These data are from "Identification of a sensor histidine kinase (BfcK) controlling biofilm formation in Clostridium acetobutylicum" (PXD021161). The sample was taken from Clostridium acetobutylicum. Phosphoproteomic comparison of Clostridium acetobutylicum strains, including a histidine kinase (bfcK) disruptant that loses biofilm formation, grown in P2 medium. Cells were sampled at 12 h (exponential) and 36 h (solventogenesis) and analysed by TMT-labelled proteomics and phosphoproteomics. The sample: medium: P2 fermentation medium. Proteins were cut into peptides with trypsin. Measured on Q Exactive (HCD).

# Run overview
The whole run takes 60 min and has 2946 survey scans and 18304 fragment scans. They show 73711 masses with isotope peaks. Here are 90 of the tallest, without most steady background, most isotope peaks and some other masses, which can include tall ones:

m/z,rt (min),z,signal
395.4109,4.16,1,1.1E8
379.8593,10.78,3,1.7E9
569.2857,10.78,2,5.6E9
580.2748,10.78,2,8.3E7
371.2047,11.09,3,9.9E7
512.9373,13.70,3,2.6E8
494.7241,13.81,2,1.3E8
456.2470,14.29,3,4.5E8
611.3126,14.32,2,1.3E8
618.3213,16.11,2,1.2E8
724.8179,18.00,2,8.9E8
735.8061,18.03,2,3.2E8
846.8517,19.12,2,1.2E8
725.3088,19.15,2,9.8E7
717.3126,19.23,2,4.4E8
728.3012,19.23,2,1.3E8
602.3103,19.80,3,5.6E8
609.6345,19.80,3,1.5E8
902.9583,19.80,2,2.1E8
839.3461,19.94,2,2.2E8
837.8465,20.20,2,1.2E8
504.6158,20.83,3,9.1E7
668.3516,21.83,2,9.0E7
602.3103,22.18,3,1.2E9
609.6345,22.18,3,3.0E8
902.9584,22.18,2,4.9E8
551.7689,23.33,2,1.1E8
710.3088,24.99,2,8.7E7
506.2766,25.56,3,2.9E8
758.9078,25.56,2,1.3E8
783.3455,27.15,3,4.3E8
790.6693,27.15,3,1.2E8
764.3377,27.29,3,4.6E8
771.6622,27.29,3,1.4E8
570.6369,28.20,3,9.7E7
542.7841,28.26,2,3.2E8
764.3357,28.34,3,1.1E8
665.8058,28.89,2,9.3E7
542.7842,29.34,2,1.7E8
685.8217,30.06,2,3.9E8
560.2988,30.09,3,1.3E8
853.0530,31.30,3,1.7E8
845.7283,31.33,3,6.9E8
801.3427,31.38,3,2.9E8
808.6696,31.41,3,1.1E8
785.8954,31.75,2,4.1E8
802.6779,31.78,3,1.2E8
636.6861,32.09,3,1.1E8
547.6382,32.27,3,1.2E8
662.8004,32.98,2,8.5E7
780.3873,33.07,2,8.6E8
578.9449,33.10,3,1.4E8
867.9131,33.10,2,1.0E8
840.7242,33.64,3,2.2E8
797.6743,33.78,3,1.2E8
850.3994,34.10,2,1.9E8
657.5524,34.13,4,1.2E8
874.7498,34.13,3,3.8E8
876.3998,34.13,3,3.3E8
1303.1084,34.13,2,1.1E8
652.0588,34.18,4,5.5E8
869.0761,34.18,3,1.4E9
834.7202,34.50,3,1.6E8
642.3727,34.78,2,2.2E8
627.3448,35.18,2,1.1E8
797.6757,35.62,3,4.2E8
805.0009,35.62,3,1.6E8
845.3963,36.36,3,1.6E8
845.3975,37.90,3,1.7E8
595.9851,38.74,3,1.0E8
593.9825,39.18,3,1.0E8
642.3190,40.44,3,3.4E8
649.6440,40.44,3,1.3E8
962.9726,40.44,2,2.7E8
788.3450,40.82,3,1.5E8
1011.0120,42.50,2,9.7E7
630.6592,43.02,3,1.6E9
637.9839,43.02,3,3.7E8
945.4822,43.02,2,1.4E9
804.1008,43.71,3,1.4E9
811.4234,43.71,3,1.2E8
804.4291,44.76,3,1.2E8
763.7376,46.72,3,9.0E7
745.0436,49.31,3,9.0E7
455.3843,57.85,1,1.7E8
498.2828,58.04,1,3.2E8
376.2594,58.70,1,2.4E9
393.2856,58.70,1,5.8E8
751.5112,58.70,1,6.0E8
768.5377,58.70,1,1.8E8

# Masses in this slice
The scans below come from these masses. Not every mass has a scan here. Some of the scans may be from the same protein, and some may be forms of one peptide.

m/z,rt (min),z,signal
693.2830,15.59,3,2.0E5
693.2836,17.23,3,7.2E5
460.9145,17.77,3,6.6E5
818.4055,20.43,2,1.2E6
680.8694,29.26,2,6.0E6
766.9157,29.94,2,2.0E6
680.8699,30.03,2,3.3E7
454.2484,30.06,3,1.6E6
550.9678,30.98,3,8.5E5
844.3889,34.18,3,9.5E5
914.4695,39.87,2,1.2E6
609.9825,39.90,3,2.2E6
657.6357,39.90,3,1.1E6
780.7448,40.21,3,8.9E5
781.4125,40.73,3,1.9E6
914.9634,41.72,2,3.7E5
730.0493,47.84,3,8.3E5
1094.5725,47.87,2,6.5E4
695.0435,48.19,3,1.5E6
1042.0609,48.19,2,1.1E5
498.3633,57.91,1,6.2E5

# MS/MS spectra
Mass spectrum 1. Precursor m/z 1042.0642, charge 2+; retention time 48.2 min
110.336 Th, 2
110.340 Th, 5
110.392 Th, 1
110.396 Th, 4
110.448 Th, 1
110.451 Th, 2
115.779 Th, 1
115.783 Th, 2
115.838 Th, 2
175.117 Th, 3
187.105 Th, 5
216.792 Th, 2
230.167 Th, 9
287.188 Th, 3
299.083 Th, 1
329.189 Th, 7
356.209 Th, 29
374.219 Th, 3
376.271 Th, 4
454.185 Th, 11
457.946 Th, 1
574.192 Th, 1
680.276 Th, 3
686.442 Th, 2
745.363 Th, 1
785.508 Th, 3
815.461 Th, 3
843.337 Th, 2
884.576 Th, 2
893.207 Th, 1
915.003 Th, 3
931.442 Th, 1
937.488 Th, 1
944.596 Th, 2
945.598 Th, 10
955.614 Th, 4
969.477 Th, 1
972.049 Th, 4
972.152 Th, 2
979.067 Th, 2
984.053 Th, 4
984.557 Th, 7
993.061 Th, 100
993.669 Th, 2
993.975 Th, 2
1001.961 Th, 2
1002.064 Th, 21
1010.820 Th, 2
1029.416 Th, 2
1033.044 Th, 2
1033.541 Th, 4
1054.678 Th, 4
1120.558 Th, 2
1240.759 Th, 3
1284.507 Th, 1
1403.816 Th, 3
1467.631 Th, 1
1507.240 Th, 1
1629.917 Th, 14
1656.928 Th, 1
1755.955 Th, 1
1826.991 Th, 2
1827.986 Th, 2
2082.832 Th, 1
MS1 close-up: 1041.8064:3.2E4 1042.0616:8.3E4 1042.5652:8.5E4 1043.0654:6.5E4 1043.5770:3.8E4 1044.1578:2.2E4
Peak assignments: 175.117 y1 +R; 329.189 y3 +PG; 686.442 y4 +K[TMT6plex]; 785.508 y5 +V; 884.576 y6 +V; 955.614 y7 +A; 1054.678 y8 +V; 1240.759 y9 +W; 1403.816 y10 +Y; 1629.917 y12 +PE; 815.461 y12^2; 287.188 b1 +[TMT6plex]-G; 454.185 b2 +S[Phospho]; 680.276 b4 +PE; 843.337 b5 +Y; 1029.416 b6 +W; 356.209 b2-98; 745.363 b5-98; 931.442 b6-98; 1656.928 b11-98; 993.061 p-98^2; 1033.044 p-18^2; 1033.541 p-17^2; 230.167 cleaved tag
Best candidate: [TMT6plex]-GS[Phospho]PEYWVAVVK[TMT6plex]PGR [very high, 99%]

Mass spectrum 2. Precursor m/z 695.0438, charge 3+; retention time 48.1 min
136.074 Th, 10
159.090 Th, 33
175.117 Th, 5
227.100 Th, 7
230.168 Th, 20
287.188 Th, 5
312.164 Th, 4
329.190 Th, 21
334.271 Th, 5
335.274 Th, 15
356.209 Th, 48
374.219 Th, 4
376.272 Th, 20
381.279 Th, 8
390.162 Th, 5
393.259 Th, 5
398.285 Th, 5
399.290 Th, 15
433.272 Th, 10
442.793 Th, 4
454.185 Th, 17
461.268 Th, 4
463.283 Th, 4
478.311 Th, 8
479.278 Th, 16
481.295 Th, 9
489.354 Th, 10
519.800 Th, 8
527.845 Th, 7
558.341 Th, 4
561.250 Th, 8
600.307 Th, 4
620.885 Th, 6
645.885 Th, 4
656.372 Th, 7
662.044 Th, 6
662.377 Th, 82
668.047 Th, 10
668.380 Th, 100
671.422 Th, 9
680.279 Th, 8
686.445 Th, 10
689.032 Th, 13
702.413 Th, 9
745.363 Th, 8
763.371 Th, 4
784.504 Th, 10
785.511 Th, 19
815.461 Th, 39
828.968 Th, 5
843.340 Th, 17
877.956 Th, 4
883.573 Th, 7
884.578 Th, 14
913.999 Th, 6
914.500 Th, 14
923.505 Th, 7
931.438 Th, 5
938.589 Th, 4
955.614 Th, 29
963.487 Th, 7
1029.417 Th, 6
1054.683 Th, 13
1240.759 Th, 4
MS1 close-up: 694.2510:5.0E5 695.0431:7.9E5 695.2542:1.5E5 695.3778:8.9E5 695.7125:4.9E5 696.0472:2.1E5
Same neutral mass as scan 1, at another charge and at about the same time. Recurring here: that scan's y3, y4, y5, y6, y7, y8, y9 and y12^2.
Peak assignments: 175.117 y1 +R; 329.190 y3 +PG; 686.445 y4 +K[TMT6plex]; 785.511 y5 +V; 393.259 y5^2; 884.578 y6 +V; 442.793 y6^2; 955.614 y7 +A; 478.311 y7^2; 1054.683 y8 +V; 527.845 y8^2; 1240.759 y9 +W; 620.885 y9^2; 702.413 y10^2 +Y; 815.461 y12^2 +PE; 287.188 b1 +[TMT6plex]-G; 454.185 b2 +S[Phospho]; 680.279 b4 +PE; 843.340 b5 +Y; 1029.417 b6 +W; 877.956 b11^2; 312.164 y3-17; 938.589 y7-17; 356.209 b2-98; 745.363 b5-98; 931.438 b6-98; 828.968 b11-98^2; 662.377 p-98^3; 689.032 p-18^3; 227.100 PE internal; 390.162 PEY internal; 136.074 Y immonium; 159.090 W immonium; 230.168 cleaved tag
Best candidate: [TMT6plex]-GS[Phospho]PEYWVAVVK[TMT6plex]PGR [very high, 99%]

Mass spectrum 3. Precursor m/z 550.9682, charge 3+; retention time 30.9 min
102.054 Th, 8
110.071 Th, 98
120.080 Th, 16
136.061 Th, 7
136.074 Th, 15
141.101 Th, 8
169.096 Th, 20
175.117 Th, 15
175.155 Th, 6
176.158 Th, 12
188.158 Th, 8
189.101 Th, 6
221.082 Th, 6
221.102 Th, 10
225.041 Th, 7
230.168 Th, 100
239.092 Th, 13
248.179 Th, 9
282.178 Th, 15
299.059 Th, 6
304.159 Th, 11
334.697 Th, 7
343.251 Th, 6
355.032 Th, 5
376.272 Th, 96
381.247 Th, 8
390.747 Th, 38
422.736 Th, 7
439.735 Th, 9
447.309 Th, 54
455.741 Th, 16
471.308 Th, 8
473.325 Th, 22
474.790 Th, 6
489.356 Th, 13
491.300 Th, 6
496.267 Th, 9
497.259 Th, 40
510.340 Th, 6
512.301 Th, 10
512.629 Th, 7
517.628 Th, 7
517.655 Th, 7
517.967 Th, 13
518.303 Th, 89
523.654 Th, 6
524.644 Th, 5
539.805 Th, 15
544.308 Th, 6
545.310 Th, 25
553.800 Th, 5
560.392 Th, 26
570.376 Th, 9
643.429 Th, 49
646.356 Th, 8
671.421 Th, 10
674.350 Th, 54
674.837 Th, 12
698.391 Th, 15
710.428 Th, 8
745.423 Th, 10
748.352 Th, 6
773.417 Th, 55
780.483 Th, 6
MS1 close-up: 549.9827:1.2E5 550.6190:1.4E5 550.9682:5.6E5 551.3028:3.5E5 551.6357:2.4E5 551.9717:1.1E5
Peak assignments: 376.272 y1 +K[TMT6plex]; 447.309 y2 +A; 560.392 y3 +L; 439.735 y5^2 +HT[Phospho]; 343.251 b1 +[TMT6plex]-I; 545.310 b3 +SD; 674.350 b4 +E; 773.417 b5 +V; 455.741 b6^2 +H; 643.429 y4-98; 780.483 y5-98; 390.747 y5-98^2; 497.259 b7-98^2; 646.356 a4; 745.423 a5; 518.303 p-98^3; 102.054 E immonium; 110.071 H immonium; 230.168 cleaved tag
Best candidate: [TMT6plex]-ISDEVHT[Phospho]LAK[TMT6plex] [very high, 99%]

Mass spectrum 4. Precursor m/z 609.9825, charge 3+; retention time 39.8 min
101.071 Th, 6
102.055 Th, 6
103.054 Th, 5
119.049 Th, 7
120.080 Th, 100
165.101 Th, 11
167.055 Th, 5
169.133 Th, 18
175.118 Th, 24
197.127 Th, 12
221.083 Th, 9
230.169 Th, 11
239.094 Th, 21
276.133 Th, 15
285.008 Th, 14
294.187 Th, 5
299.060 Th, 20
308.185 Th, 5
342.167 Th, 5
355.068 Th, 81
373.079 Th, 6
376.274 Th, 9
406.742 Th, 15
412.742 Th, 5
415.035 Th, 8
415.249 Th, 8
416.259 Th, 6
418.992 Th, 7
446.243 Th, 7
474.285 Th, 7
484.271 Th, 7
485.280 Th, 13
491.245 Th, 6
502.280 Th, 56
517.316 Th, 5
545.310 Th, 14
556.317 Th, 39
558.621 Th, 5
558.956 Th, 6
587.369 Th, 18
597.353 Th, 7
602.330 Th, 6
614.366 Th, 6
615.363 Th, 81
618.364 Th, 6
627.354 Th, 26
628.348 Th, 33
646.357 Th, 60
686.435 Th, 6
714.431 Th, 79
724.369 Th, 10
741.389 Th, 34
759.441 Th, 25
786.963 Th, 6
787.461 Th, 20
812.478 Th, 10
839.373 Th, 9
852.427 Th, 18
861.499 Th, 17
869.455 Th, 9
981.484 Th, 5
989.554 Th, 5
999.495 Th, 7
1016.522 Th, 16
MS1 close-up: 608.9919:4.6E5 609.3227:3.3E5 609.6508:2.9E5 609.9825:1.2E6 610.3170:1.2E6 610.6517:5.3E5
Peak assignments: 175.118 y1 +R; 416.259 y3 +QL; 839.373 y7; 415.249 b2 +[TMT6plex]-AN; 502.280 b3 +S; 615.363 b4 +I; 714.431 b5 +V; 861.499 b6 +F; 989.554 b7 +Q; 485.280 y4-98; 556.317 y5-98; 627.354 y6-98; 741.389 y7-98; 869.455 y8-98; 1016.522 y9-98; 484.271 b3-18; 597.353 b4-18; 474.285 a3; 587.369 a4; 686.435 a5; 276.133 FQ internal; 101.071 Q immonium; 120.080 F immonium; 230.169 cleaved tag
Best candidate: [TMT6plex]-ANSIVFQNAAS[Phospho]QLR [very high, 99%]

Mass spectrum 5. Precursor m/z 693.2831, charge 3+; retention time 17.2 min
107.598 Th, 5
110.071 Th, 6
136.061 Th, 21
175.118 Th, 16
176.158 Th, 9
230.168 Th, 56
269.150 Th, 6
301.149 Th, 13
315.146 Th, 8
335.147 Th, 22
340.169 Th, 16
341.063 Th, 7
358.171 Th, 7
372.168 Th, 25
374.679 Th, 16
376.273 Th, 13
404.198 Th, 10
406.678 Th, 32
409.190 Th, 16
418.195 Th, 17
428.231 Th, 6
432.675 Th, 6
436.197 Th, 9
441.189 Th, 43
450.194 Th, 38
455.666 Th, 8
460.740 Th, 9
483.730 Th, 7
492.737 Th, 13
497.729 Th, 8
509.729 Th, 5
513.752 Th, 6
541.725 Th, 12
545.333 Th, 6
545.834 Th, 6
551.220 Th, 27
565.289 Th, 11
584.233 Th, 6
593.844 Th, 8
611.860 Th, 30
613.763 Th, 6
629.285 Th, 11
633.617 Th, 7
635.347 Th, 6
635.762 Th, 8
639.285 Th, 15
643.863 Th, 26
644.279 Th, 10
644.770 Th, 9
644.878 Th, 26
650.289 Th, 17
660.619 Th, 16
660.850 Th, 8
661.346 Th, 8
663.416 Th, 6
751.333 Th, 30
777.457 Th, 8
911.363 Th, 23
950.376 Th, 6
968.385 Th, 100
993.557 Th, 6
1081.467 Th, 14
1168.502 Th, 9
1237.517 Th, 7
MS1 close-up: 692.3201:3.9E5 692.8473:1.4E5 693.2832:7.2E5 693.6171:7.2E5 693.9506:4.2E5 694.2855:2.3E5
Peak assignments: 175.118 y1 +R; 335.147 y2 +C[Carbamidomethyl]; 551.220 y4 +SE; 650.289 y5 +V; 751.333 y6 +T; 911.363 y7 +C[Carbamidomethyl]; 968.385 y8 +G; 1081.467 y9 +I; 1168.502 y10 +S; 629.285 b3 +[TMT6plex]-M[Oxidation]DH; 315.146 b3^2; 372.168 b4^2 +N; 455.666 b5^2 +S[Phospho]; 584.233 b8^2 +SIG; 950.376 y8-18; 1237.517 y11-98; 428.231 b2-64; 565.289 b3-64; 406.678 b5-98^2; 450.194 b6-98^2; 660.619 p-98^3; 110.071 H immonium; 230.168 cleaved tag
Best candidate: [TMT6plex]-M[Oxidation]DHNS[Phospho]SIGC[Carbamidomethyl]TVSEC[Carbamidomethyl]R [very high, 98%]

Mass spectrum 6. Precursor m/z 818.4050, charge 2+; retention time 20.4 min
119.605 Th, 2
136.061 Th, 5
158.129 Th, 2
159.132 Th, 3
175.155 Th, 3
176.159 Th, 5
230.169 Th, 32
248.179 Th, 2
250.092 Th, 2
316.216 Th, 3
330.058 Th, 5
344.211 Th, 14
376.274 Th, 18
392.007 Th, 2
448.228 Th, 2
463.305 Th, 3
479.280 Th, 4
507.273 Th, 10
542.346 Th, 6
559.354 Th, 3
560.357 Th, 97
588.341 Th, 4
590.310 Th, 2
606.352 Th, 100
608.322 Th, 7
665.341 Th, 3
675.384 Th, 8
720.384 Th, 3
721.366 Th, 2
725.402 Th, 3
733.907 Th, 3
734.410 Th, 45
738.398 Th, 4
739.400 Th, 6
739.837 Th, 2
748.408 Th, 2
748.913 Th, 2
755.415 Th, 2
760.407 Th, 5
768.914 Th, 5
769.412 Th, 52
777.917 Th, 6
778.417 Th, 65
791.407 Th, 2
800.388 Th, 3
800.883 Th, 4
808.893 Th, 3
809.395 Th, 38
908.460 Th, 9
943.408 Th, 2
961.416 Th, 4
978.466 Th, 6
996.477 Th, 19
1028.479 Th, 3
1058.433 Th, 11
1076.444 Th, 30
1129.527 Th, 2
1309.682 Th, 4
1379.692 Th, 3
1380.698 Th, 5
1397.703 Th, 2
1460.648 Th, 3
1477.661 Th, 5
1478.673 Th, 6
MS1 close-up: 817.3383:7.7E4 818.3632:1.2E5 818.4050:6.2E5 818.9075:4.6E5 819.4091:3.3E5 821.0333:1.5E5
Peak assignments: 376.274 y1 +K[TMT6plex]; 1129.527 y7; 344.211 b2 +[TMT6plex]-GG; 507.273 b3 +Y; 316.216 a2; 479.280 a3; 769.412 p-98^2; 809.395 p-18^2; 230.169 cleaved tag
Best candidate: [TMT6plex]-GGYVS[Phospho]ETQEK[TMT6plex] [moderate, 80%]; or [TMT6plex]-GGYVSET[Phospho]QEK[TMT6plex] [very low, 10%]
The doubt is over which residue is modified.

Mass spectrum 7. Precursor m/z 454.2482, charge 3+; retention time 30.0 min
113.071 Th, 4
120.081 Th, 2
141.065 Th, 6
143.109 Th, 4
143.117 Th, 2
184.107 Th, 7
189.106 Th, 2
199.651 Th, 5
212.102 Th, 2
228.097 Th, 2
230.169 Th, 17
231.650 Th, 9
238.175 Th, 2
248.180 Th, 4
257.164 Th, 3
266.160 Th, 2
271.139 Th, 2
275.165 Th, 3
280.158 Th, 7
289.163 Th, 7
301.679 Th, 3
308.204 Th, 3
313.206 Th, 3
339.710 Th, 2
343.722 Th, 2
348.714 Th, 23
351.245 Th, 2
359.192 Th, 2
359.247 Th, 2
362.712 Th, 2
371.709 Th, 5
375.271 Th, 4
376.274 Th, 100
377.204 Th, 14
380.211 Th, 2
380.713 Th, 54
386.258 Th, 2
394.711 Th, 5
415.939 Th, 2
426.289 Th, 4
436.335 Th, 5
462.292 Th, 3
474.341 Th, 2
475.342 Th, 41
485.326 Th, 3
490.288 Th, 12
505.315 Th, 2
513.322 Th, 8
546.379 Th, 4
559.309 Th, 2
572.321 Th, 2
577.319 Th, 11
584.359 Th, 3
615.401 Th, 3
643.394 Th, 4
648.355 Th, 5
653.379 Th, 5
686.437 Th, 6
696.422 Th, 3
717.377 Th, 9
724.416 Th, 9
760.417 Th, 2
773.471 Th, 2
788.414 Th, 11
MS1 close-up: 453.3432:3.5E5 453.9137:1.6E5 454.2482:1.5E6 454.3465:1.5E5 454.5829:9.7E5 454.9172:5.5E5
Peak assignments: 376.274 y1 +K[TMT6plex]; 475.342 y2 +V; 238.175 y2^2; 546.379 y3 +A; 377.204 b1 +[TMT6plex]-M[Oxidation]; 490.288 b2 +I; 577.319 b3 +S; 648.355 b4 +A; 359.247 y1-17; 615.401 y4-98; 308.204 y4-98^2; 686.437 y5-98; 343.722 y5-98^2; 773.471 y6-98; 426.289 b2-64; 513.322 b3-64; 559.309 b3-18; 584.359 b4-64; 717.377 b5-98; 788.414 b6-98; 462.292 a2; 230.169 cleaved tag
Best candidate: [TMT6plex]-M[Oxidation]ISAS[Phospho]AVK[TMT6plex] [very high, 99%]

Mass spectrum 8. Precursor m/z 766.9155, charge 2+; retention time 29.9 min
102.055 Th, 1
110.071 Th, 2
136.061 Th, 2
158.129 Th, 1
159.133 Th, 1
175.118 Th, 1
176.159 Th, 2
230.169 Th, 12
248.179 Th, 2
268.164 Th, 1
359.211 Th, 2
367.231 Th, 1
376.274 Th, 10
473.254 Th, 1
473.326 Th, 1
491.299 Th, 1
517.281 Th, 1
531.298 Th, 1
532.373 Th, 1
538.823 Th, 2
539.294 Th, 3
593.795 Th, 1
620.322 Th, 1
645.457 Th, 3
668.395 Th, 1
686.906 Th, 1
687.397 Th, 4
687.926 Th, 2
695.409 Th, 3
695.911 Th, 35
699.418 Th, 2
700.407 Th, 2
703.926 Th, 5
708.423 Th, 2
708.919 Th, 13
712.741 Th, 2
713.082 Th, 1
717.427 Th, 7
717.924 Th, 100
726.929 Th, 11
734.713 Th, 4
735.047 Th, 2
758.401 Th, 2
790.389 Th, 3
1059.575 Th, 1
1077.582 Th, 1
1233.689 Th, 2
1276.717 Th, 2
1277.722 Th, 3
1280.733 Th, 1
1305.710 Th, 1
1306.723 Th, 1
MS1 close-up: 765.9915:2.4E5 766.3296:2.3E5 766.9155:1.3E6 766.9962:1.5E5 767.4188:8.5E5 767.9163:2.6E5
Peak assignments: 376.274 y1 +K[TMT6plex]; 532.373 y2 +R; 645.457 y3 +I; 359.211 b1 +[TMT6plex]-E; 473.254 b2 +N; 620.322 b3 +F; 538.823 y7-98^2; 790.389 b5-98; 1059.575 b7-98; 717.924 p-98^2; 758.401 p-17^2; 102.055 E immonium; 230.169 cleaved tag
Best candidate: [TMT6plex]-ENFT[Phospho]SIRK[TMT6plex] [low, 55%]; or [TMT6plex]-ENFTS[Phospho]IRK[TMT6plex] [low, 45%]
The doubt is over which residue is modified.

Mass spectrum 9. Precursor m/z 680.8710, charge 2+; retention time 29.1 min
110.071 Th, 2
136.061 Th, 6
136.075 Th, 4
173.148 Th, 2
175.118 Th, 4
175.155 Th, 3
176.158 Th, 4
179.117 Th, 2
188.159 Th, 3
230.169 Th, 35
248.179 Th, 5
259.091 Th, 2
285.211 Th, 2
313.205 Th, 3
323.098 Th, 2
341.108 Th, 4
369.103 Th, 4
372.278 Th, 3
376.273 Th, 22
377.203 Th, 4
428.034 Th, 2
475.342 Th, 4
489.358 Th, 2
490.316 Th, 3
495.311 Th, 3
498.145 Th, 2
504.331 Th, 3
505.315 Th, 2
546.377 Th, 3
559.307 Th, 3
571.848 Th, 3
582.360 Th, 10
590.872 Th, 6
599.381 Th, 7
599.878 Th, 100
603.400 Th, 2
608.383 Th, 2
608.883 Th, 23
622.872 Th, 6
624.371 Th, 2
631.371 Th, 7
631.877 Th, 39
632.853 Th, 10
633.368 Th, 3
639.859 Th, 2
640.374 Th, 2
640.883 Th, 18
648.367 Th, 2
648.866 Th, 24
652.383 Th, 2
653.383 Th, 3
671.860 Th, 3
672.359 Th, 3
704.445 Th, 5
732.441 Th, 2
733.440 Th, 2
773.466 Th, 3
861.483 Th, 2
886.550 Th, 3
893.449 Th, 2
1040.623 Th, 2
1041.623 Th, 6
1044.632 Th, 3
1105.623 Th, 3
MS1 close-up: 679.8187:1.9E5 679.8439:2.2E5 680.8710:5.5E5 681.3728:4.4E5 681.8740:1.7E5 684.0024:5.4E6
Same neutral mass as scan 7, at another charge. A modification may sit on another residue here, which would move the fragments between the two sites. The peaks in common include scan 7's b1, y1, y2 and y3.
Peak assignments: 376.273 y1 +K[TMT6plex]; 475.342 y2 +V; 546.377 y3 +A; 704.445 y5 +AS; 377.203 b1 +[TMT6plex]-M[Oxidation]; 773.466 y6-98; 886.550 y7-98; 559.307 b3-98; 631.877 p-98^2; 648.866 p-64^2; 671.860 p-18^2; 230.169 cleaved tag; 672.359 p-18^2 M+1
Best candidate: [TMT6plex]-M[Oxidation]IS[Phospho]ASAVK[TMT6plex] [very high, 98%]

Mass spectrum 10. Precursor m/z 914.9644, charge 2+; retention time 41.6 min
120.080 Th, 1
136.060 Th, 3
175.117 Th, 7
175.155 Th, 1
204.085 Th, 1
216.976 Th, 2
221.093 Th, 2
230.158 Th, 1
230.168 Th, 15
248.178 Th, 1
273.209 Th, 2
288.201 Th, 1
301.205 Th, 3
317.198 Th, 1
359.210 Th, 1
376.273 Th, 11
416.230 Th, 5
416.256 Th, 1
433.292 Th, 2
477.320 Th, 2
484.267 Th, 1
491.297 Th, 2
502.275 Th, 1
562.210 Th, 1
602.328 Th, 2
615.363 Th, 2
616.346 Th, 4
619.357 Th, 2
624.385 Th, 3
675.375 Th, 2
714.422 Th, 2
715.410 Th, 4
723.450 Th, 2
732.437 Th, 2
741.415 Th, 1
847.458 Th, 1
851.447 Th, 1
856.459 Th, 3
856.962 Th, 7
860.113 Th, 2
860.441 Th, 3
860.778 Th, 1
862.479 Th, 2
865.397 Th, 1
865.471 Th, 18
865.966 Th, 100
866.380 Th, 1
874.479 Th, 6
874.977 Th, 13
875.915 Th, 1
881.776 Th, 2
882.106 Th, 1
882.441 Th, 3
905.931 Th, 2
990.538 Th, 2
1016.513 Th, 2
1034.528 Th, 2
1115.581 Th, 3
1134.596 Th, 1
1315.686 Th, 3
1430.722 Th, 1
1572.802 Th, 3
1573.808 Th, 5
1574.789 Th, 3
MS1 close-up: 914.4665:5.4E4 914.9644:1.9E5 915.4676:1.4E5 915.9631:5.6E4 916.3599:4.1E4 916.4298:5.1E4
Peak assignments: 175.117 y1 +R; 288.201 y2 +L; 416.256 y3 +Q; 301.205 b1 +[TMT6plex]-A; 502.275 b3 +NS; 615.363 b4 +I; 714.422 b5 +V; 1016.513 y9-98; 1115.581 y10-98; 1315.686 y12-98; 484.267 b3-18; 273.209 a1; 865.471 p-98^2; 905.931 p-17^2; 120.080 F immonium; 230.168 cleaved tag; 865.966 p-98^2 M+1
Best candidate: [TMT6plex]-ANSIVFQNAAS[Phospho]QLR with an M+1 precursor [moderate, 70%]

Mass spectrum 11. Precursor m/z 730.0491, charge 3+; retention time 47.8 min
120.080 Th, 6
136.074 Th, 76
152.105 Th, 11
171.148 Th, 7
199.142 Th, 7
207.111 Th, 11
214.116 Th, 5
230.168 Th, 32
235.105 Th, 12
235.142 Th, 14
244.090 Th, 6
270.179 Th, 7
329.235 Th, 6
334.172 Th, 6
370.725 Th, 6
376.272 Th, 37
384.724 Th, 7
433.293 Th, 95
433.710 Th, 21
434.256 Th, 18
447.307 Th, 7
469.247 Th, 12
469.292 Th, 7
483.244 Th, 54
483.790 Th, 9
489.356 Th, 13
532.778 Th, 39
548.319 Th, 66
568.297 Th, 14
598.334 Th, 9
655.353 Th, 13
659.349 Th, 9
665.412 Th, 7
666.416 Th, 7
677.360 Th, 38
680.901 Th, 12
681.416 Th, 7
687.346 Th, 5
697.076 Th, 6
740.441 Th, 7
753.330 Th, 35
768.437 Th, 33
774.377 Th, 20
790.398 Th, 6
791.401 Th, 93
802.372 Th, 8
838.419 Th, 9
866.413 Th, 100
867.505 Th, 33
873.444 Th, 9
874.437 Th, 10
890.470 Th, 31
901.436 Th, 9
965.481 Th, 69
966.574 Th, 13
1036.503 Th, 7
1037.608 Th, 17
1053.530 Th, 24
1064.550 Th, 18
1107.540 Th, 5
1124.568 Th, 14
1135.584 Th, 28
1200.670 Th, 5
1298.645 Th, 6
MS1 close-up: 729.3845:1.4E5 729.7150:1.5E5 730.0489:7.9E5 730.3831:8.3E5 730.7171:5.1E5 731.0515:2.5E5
Peak assignments: 376.272 y1 +K[TMT6plex]; 433.293 y2 +G; 548.319 y3 +D; 677.360 y4 +E; 791.401 y5 +N; 890.470 y6 +V; 1053.530 y7 +Y; 1124.568 y8 +A; 329.235 b1 +[TMT6plex]-V; 753.330 b5; 866.413 b6 +L; 965.481 b7 +V; 1064.550 b8 +V; 1135.584 b9 +A; 1298.645 b10 +Y; 659.349 y4-18; 774.377 y5-17; 873.444 y6-17; 1036.503 y7-17; 1107.540 y8-17; 469.292 b3-98; 598.334 b4-98; 655.353 b5-98; 768.437 b6-98; 867.505 b7-98; 966.574 b8-98; 1037.608 b9-98; 1200.670 b10-98; 838.419 a6; 171.148 VV-28 internal; 199.142 VV internal; 207.111 AY-28 internal; 214.116 VN internal; 235.105 AY internal; 244.090 NE internal; 270.179 GLV internal; 334.172 VAY internal; 136.074 Y immonium; 230.168 cleaved tag
Best candidate: [TMT6plex]-VAS[Phospho]EGLVVAYVNEDGK[TMT6plex] [very high, 99%]

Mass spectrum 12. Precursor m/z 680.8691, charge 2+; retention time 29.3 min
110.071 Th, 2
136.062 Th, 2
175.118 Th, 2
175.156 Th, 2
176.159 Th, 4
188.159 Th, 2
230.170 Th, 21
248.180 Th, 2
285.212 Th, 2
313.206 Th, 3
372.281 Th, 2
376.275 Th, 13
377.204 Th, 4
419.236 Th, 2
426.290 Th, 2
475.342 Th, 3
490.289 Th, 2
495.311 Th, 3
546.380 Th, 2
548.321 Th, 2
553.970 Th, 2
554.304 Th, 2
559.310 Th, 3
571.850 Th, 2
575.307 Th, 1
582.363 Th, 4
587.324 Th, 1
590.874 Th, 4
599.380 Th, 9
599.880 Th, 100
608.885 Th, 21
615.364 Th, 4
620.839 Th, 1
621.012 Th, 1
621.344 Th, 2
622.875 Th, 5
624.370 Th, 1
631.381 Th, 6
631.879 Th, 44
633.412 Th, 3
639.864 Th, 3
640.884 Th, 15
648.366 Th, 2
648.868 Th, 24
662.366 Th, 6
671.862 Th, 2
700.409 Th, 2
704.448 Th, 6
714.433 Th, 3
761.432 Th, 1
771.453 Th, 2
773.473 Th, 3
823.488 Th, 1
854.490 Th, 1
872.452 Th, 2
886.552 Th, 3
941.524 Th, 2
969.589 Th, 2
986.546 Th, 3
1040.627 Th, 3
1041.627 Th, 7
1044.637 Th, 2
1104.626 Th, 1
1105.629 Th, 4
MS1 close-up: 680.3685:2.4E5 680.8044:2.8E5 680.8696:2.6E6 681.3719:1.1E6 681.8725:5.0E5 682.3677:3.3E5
Same neutral mass as scan 7, at another charge. A modification may sit on another residue here, which would move the fragments between the two sites. The peaks in common include scan 7's b1, b2, y1, y2 and y3.
Peak assignments: 376.275 y1 +K[TMT6plex]; 475.342 y2 +V; 546.380 y3 +A; 633.412 y4 +S; 704.448 y5 +A; 377.204 b1 +[TMT6plex]-M[Oxidation]; 490.289 b2 +I; 773.473 y6-98; 886.552 y7-98; 426.290 b2-64; 559.310 b3-98; 631.879 p-98^2; 648.868 p-64^2; 671.862 p-18^2; 230.170 cleaved tag
Best candidate: [TMT6plex]-M[Oxidation]IS[Phospho]ASAVK[TMT6plex] [very high, 99%]

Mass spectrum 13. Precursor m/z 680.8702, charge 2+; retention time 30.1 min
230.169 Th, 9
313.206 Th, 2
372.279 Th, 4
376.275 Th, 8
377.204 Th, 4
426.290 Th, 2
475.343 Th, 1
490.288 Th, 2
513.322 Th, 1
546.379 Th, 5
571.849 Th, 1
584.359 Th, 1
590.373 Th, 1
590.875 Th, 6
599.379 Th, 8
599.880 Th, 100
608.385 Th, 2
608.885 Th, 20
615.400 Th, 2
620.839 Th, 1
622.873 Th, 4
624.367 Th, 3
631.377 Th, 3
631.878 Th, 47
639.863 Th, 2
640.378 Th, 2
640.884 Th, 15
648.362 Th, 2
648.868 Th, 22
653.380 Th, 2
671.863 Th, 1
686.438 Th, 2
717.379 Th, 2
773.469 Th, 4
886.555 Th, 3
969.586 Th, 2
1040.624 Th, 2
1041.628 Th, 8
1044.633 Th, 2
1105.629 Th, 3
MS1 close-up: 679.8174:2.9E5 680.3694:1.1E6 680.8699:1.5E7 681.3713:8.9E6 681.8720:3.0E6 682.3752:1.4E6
Same precursor as scan 9. A modification may sit on another residue here, which would move the fragments between the two sites. Shared peaks include scan 9's b1, y1, y2 and y3.
Peak assignments: 376.275 y1 +K[TMT6plex]; 475.343 y2 +V; 546.379 y3 +A; 377.204 b1 +[TMT6plex]-M[Oxidation]; 490.288 b2 +I; 648.362 b4 +SA; 615.400 y4-98; 686.438 y5-98; 773.469 y6-98; 886.555 y7-98; 426.290 b2-64; 513.322 b3-64; 584.359 b4-64; 717.379 b5-98; 631.878 p-98^2; 648.868 p-64^2; 671.863 p-18^2; 230.169 cleaved tag
Best candidate: [TMT6plex]-M[Oxidation]ISAS[Phospho]AVK[TMT6plex] [high, 95%]

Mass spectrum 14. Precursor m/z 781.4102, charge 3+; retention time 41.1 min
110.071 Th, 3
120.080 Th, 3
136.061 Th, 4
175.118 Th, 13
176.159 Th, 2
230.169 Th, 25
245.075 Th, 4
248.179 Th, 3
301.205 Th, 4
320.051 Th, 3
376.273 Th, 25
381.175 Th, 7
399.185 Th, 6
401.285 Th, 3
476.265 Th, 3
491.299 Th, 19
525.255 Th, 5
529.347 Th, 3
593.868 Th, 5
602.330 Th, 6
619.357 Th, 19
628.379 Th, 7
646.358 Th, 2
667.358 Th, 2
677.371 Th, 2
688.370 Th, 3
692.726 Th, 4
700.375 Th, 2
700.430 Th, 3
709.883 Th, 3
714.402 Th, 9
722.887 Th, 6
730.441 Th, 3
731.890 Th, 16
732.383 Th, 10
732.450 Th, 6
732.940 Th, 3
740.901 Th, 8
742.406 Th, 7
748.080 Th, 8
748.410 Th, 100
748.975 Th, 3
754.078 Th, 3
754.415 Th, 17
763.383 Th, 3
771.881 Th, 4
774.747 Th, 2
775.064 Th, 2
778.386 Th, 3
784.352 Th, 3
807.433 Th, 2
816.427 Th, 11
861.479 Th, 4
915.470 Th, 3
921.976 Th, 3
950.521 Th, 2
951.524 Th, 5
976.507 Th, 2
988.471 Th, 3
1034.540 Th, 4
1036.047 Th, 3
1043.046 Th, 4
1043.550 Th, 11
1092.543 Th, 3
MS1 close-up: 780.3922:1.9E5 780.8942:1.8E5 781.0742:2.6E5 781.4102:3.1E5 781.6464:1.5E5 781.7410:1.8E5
Peak assignments: 175.118 y1 +R; 401.285 y3 +IL; 700.430 y6 +AVE; 529.347 y7^2 +K[TMT6plex]; 593.868 y8^2 +E; 677.371 y9^2 +S[Phospho]; 763.383 y11^2 +GD; 301.205 b1 +[TMT6plex]-A; 816.427 b6; 988.471 b8 +GD; 628.379 y9-98^2; 714.402 y11-98^2; 807.433 y13-98^2; 915.470 y15-98^2; 921.976 b14-98^2; 748.410 p-98^3; 775.064 p-18^3; 230.169 cleaved tag
Best candidate: [TMT6plex]-ALSEAN[Deamidated]GDS[Phospho]EK[TMT6plex]AVEILR with an M+1 precursor [high, 90%]

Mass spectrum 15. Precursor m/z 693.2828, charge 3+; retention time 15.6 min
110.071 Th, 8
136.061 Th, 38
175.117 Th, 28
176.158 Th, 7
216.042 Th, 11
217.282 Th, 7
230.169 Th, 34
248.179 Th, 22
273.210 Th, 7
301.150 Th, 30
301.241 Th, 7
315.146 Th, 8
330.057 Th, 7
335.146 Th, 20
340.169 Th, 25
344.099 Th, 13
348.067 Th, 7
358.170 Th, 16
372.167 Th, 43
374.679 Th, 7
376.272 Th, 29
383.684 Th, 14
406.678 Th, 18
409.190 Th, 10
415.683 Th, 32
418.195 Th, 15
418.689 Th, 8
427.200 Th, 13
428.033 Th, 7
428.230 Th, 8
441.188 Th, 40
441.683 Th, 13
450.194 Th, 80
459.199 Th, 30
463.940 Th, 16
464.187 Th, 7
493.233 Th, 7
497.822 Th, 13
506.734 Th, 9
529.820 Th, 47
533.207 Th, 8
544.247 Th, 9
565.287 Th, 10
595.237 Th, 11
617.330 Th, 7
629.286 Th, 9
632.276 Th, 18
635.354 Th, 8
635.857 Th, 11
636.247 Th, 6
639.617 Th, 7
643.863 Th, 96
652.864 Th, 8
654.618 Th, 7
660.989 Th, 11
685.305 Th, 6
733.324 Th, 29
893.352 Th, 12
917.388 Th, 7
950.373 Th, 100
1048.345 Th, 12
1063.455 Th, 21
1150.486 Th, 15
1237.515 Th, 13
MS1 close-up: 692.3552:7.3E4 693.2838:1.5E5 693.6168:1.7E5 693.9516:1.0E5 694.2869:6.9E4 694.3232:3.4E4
Same precursor as scan 5, but 2 min earlier. A modification may sit on another residue here, which would move the fragments between the two sites. Recurring here: scan 5's b3, b3^2, b4^2, y1 and y2.
Peak assignments: 175.117 y1 +R; 335.146 y2 +C[Carbamidomethyl]; 464.187 y3 +E; 1048.345 y8; 629.286 b3 +[TMT6plex]-M[Oxidation]DH; 315.146 b3^2; 372.167 b4^2 +N; 415.683 b5^2 +S; 917.388 b6 +S; 459.199 b6^2; 544.247 b8^2 +IG; 533.207 y4-98; 632.276 y5-98; 733.324 y6-98; 893.352 y7-98; 950.373 y8-98; 1063.455 y9-98; 1150.486 y10-98; 1237.515 y11-98; 428.230 b2-64; 565.287 b3-64; 406.678 b5-18^2; 450.194 b6-18^2; 506.734 b7-18^2; 110.071 H immonium; 230.169 cleaved tag
Best candidate: [TMT6plex]-M[Oxidation]DHNSSIGC[Carbamidomethyl]TVS[Phospho]EC[Carbamidomethyl]R [very high, 98%]

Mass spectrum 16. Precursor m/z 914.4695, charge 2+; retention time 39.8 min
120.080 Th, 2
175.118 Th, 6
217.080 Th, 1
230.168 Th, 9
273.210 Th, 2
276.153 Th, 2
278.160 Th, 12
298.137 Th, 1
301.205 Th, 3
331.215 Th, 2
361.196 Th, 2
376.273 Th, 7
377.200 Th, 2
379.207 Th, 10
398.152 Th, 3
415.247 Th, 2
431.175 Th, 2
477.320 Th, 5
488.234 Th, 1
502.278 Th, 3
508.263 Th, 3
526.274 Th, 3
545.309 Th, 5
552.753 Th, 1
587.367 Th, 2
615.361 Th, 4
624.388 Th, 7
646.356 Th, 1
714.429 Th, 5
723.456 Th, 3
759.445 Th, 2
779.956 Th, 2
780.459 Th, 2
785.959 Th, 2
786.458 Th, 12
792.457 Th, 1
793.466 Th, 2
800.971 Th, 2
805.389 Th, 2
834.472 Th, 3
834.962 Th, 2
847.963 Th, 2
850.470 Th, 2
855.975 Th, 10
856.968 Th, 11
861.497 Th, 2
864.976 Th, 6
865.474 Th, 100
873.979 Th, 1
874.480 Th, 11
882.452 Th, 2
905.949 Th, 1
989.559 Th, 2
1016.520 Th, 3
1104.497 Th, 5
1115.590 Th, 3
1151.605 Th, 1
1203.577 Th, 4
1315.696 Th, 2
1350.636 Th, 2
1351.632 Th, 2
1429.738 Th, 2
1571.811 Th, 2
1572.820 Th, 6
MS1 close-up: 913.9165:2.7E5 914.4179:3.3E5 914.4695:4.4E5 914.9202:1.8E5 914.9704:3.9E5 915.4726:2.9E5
The same neutral mass as scan 4, at another charge and at about the same time. The peaks in common include scan 4's b2, b3, b4, b5, b6, b7 and y1.
Peak assignments: 175.118 y1 +R; 301.205 b1 +[TMT6plex]-A; 415.247 b2 +N; 502.278 b3 +S; 615.361 b4 +I; 714.429 b5 +V; 861.497 b6 +F; 989.559 b7 +Q; 1016.520 y9-98; 1115.590 y10-98; 1315.696 y12-98; 1429.738 y13-98; 273.210 a1; 587.367 a4; 865.474 p-98^2; 905.949 p-17^2; 120.080 F immonium; 230.168 cleaved tag
Best candidate: [TMT6plex]-ANSIVFQNAAS[Phospho]QLR [very high, 99%]

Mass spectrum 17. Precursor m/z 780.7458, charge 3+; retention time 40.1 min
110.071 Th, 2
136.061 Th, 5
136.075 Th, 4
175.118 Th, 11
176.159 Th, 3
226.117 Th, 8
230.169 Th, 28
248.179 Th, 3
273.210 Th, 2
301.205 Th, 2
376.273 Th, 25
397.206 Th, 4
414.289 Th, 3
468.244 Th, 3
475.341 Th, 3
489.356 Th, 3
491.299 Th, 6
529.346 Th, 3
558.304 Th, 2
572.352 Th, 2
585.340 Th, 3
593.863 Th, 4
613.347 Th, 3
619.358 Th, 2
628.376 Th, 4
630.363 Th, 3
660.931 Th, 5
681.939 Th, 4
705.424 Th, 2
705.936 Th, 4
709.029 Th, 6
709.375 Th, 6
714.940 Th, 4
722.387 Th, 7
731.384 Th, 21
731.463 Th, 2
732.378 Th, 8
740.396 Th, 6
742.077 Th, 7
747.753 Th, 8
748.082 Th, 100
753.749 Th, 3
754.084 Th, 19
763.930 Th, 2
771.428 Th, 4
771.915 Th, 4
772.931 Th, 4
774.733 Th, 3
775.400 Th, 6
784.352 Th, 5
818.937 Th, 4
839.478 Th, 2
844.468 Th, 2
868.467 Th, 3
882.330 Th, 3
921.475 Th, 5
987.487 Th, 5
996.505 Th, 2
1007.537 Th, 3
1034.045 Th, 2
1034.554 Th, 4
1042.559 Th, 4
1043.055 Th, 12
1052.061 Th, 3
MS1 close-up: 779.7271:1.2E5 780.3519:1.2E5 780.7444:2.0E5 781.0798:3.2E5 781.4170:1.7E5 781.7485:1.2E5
Peak assignments: 175.118 y1 +R; 529.346 y7^2; 593.863 y8^2 +E; 301.205 b1 +[TMT6plex]-A; 414.289 b2 +L; 630.363 b4 +SE; 987.487 b8; 628.376 y9-98^2; 771.428 y12-98^2; 921.475 b14-98^2; 1034.554 b16-98^2; 273.210 a1; 748.082 p-98^3; 774.733 p-18^3; 230.169 cleaved tag
Best candidate: [TMT6plex]-ALSEANGDS[Phospho]EK[TMT6plex]AVEILR [very high, 99%]

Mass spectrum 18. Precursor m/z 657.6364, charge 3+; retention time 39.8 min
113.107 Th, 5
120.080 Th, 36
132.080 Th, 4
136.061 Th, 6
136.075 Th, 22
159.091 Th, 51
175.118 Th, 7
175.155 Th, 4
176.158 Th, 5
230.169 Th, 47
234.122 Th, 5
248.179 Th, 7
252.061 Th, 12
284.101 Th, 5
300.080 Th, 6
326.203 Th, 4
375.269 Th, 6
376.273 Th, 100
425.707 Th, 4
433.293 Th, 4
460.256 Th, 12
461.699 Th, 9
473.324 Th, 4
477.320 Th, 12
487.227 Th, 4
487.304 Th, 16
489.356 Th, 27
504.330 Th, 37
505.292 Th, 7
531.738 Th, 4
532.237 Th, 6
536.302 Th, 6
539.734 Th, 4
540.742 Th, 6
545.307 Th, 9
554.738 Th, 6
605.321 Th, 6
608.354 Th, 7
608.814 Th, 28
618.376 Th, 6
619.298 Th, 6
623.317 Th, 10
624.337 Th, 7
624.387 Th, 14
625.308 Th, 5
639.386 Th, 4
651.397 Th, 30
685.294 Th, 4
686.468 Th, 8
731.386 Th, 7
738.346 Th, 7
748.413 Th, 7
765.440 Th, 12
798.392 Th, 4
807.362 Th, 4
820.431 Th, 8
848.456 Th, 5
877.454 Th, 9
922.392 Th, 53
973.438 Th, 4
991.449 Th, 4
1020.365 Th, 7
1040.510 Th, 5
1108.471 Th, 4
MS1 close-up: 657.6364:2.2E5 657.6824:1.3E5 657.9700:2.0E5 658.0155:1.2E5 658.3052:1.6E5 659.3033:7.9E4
Peak assignments: 376.273 y1 +K[TMT6plex]; 504.330 y2 +Q; 651.397 y3 +F; 326.203 y3^2; 765.440 y4 +N; 460.256 b2 +[TMT6plex]-TE; 623.317 b3 +Y; 738.346 b4 +D; 1020.365 b6 +S[Phospho]D; 487.304 y2-17; 748.413 y4-17; 807.362 b5-98; 922.392 b6-98; 1108.471 b7-98; 120.080 F immonium; 136.075 Y immonium; 159.091 W immonium; 230.169 cleaved tag
Best candidate: [TMT6plex]-TEYDS[Phospho]DWNFQK[TMT6plex] [very high, 99%]

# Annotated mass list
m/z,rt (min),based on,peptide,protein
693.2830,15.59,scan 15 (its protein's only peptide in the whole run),[TMT6plex]-M[Oxidation]DHNSSIGC[Carbamidomethyl]TVS[Phospho]EC[Carbamidomethyl]R,DUF1540 domain-containing protein (Q97DD8) (rests on one peptide)
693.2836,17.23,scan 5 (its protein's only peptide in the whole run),[TMT6plex]-M[Oxidation]DHNS[Phospho]SIGC[Carbamidomethyl]TVSEC[Carbamidomethyl]R,DUF1540 domain-containing protein (Q97DD8) (rests on one peptide)
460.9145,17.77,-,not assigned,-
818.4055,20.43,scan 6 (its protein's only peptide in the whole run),[TMT6plex]-GGYVS[Phospho]ETQEK[TMT6plex] (site uncertain),rpmI (rests on one peptide)
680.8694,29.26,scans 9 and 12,[TMT6plex]-M[Oxidation]IS[Phospho]ASAVK[TMT6plex],tsf
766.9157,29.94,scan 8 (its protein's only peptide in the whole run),[TMT6plex]-ENFT[Phospho]SIRK[TMT6plex] (site uncertain),glyQS (rests on one peptide)
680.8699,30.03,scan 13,[TMT6plex]-M[Oxidation]ISAS[Phospho]AVK[TMT6plex],tsf
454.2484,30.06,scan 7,[TMT6plex]-M[Oxidation]ISAS[Phospho]AVK[TMT6plex],tsf
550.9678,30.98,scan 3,[TMT6plex]-ISDEVHT[Phospho]LAK[TMT6plex],tsf
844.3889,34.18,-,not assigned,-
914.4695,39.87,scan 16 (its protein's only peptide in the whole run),[TMT6plex]-ANSIVFQNAAS[Phospho]QLR,Predicted membrane protein (Q97E11) (rests on one peptide)
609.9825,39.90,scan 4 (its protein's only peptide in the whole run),[TMT6plex]-ANSIVFQNAAS[Phospho]QLR,Predicted membrane protein (Q97E11) (rests on one peptide)
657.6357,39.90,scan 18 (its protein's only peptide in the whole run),[TMT6plex]-TEYDS[Phospho]DWNFQK[TMT6plex],ABC-type quaternary amine transporter (Q97MT4) (rests on one peptide)
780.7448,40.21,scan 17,[TMT6plex]-ALSEANGDS[Phospho]EK[TMT6plex]AVEILR,tsf
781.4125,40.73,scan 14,[TMT6plex]-ALSEAN[Deamidated]GDS[Phospho]EK[TMT6plex]AVEILR with an M+1 precursor,tsf
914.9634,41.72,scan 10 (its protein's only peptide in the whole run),[TMT6plex]-ANSIVFQNAAS[Phospho]QLR with an M+1 precursor (uncertain),"Predicted membrane protein (Q97E11), if the peptide is right (rests on one peptide)"
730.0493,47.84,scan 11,[TMT6plex]-VAS[Phospho]EGLVVAYVNEDGK[TMT6plex],tsf
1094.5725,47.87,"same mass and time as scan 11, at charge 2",[TMT6plex]-VAS[Phospho]EGLVVAYVNEDGK[TMT6plex],tsf
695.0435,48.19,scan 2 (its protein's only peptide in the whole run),[TMT6plex]-GS[Phospho]PEYWVAVVK[TMT6plex]PGR,rplP (rests on one peptide)
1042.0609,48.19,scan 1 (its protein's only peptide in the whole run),[TMT6plex]-GS[Phospho]PEYWVAVVK[TMT6plex]PGR,rplP (rests on one peptide)
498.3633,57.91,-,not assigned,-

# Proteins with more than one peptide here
- Scans 3, 7, 9, 11, 12, 13, 14 and 17: 4 peptides of Elongation factor Ts (tsf, Q97I65). These scans cover residues 1-8, 24-40, 54-69 and 174-183 of its 306 residues.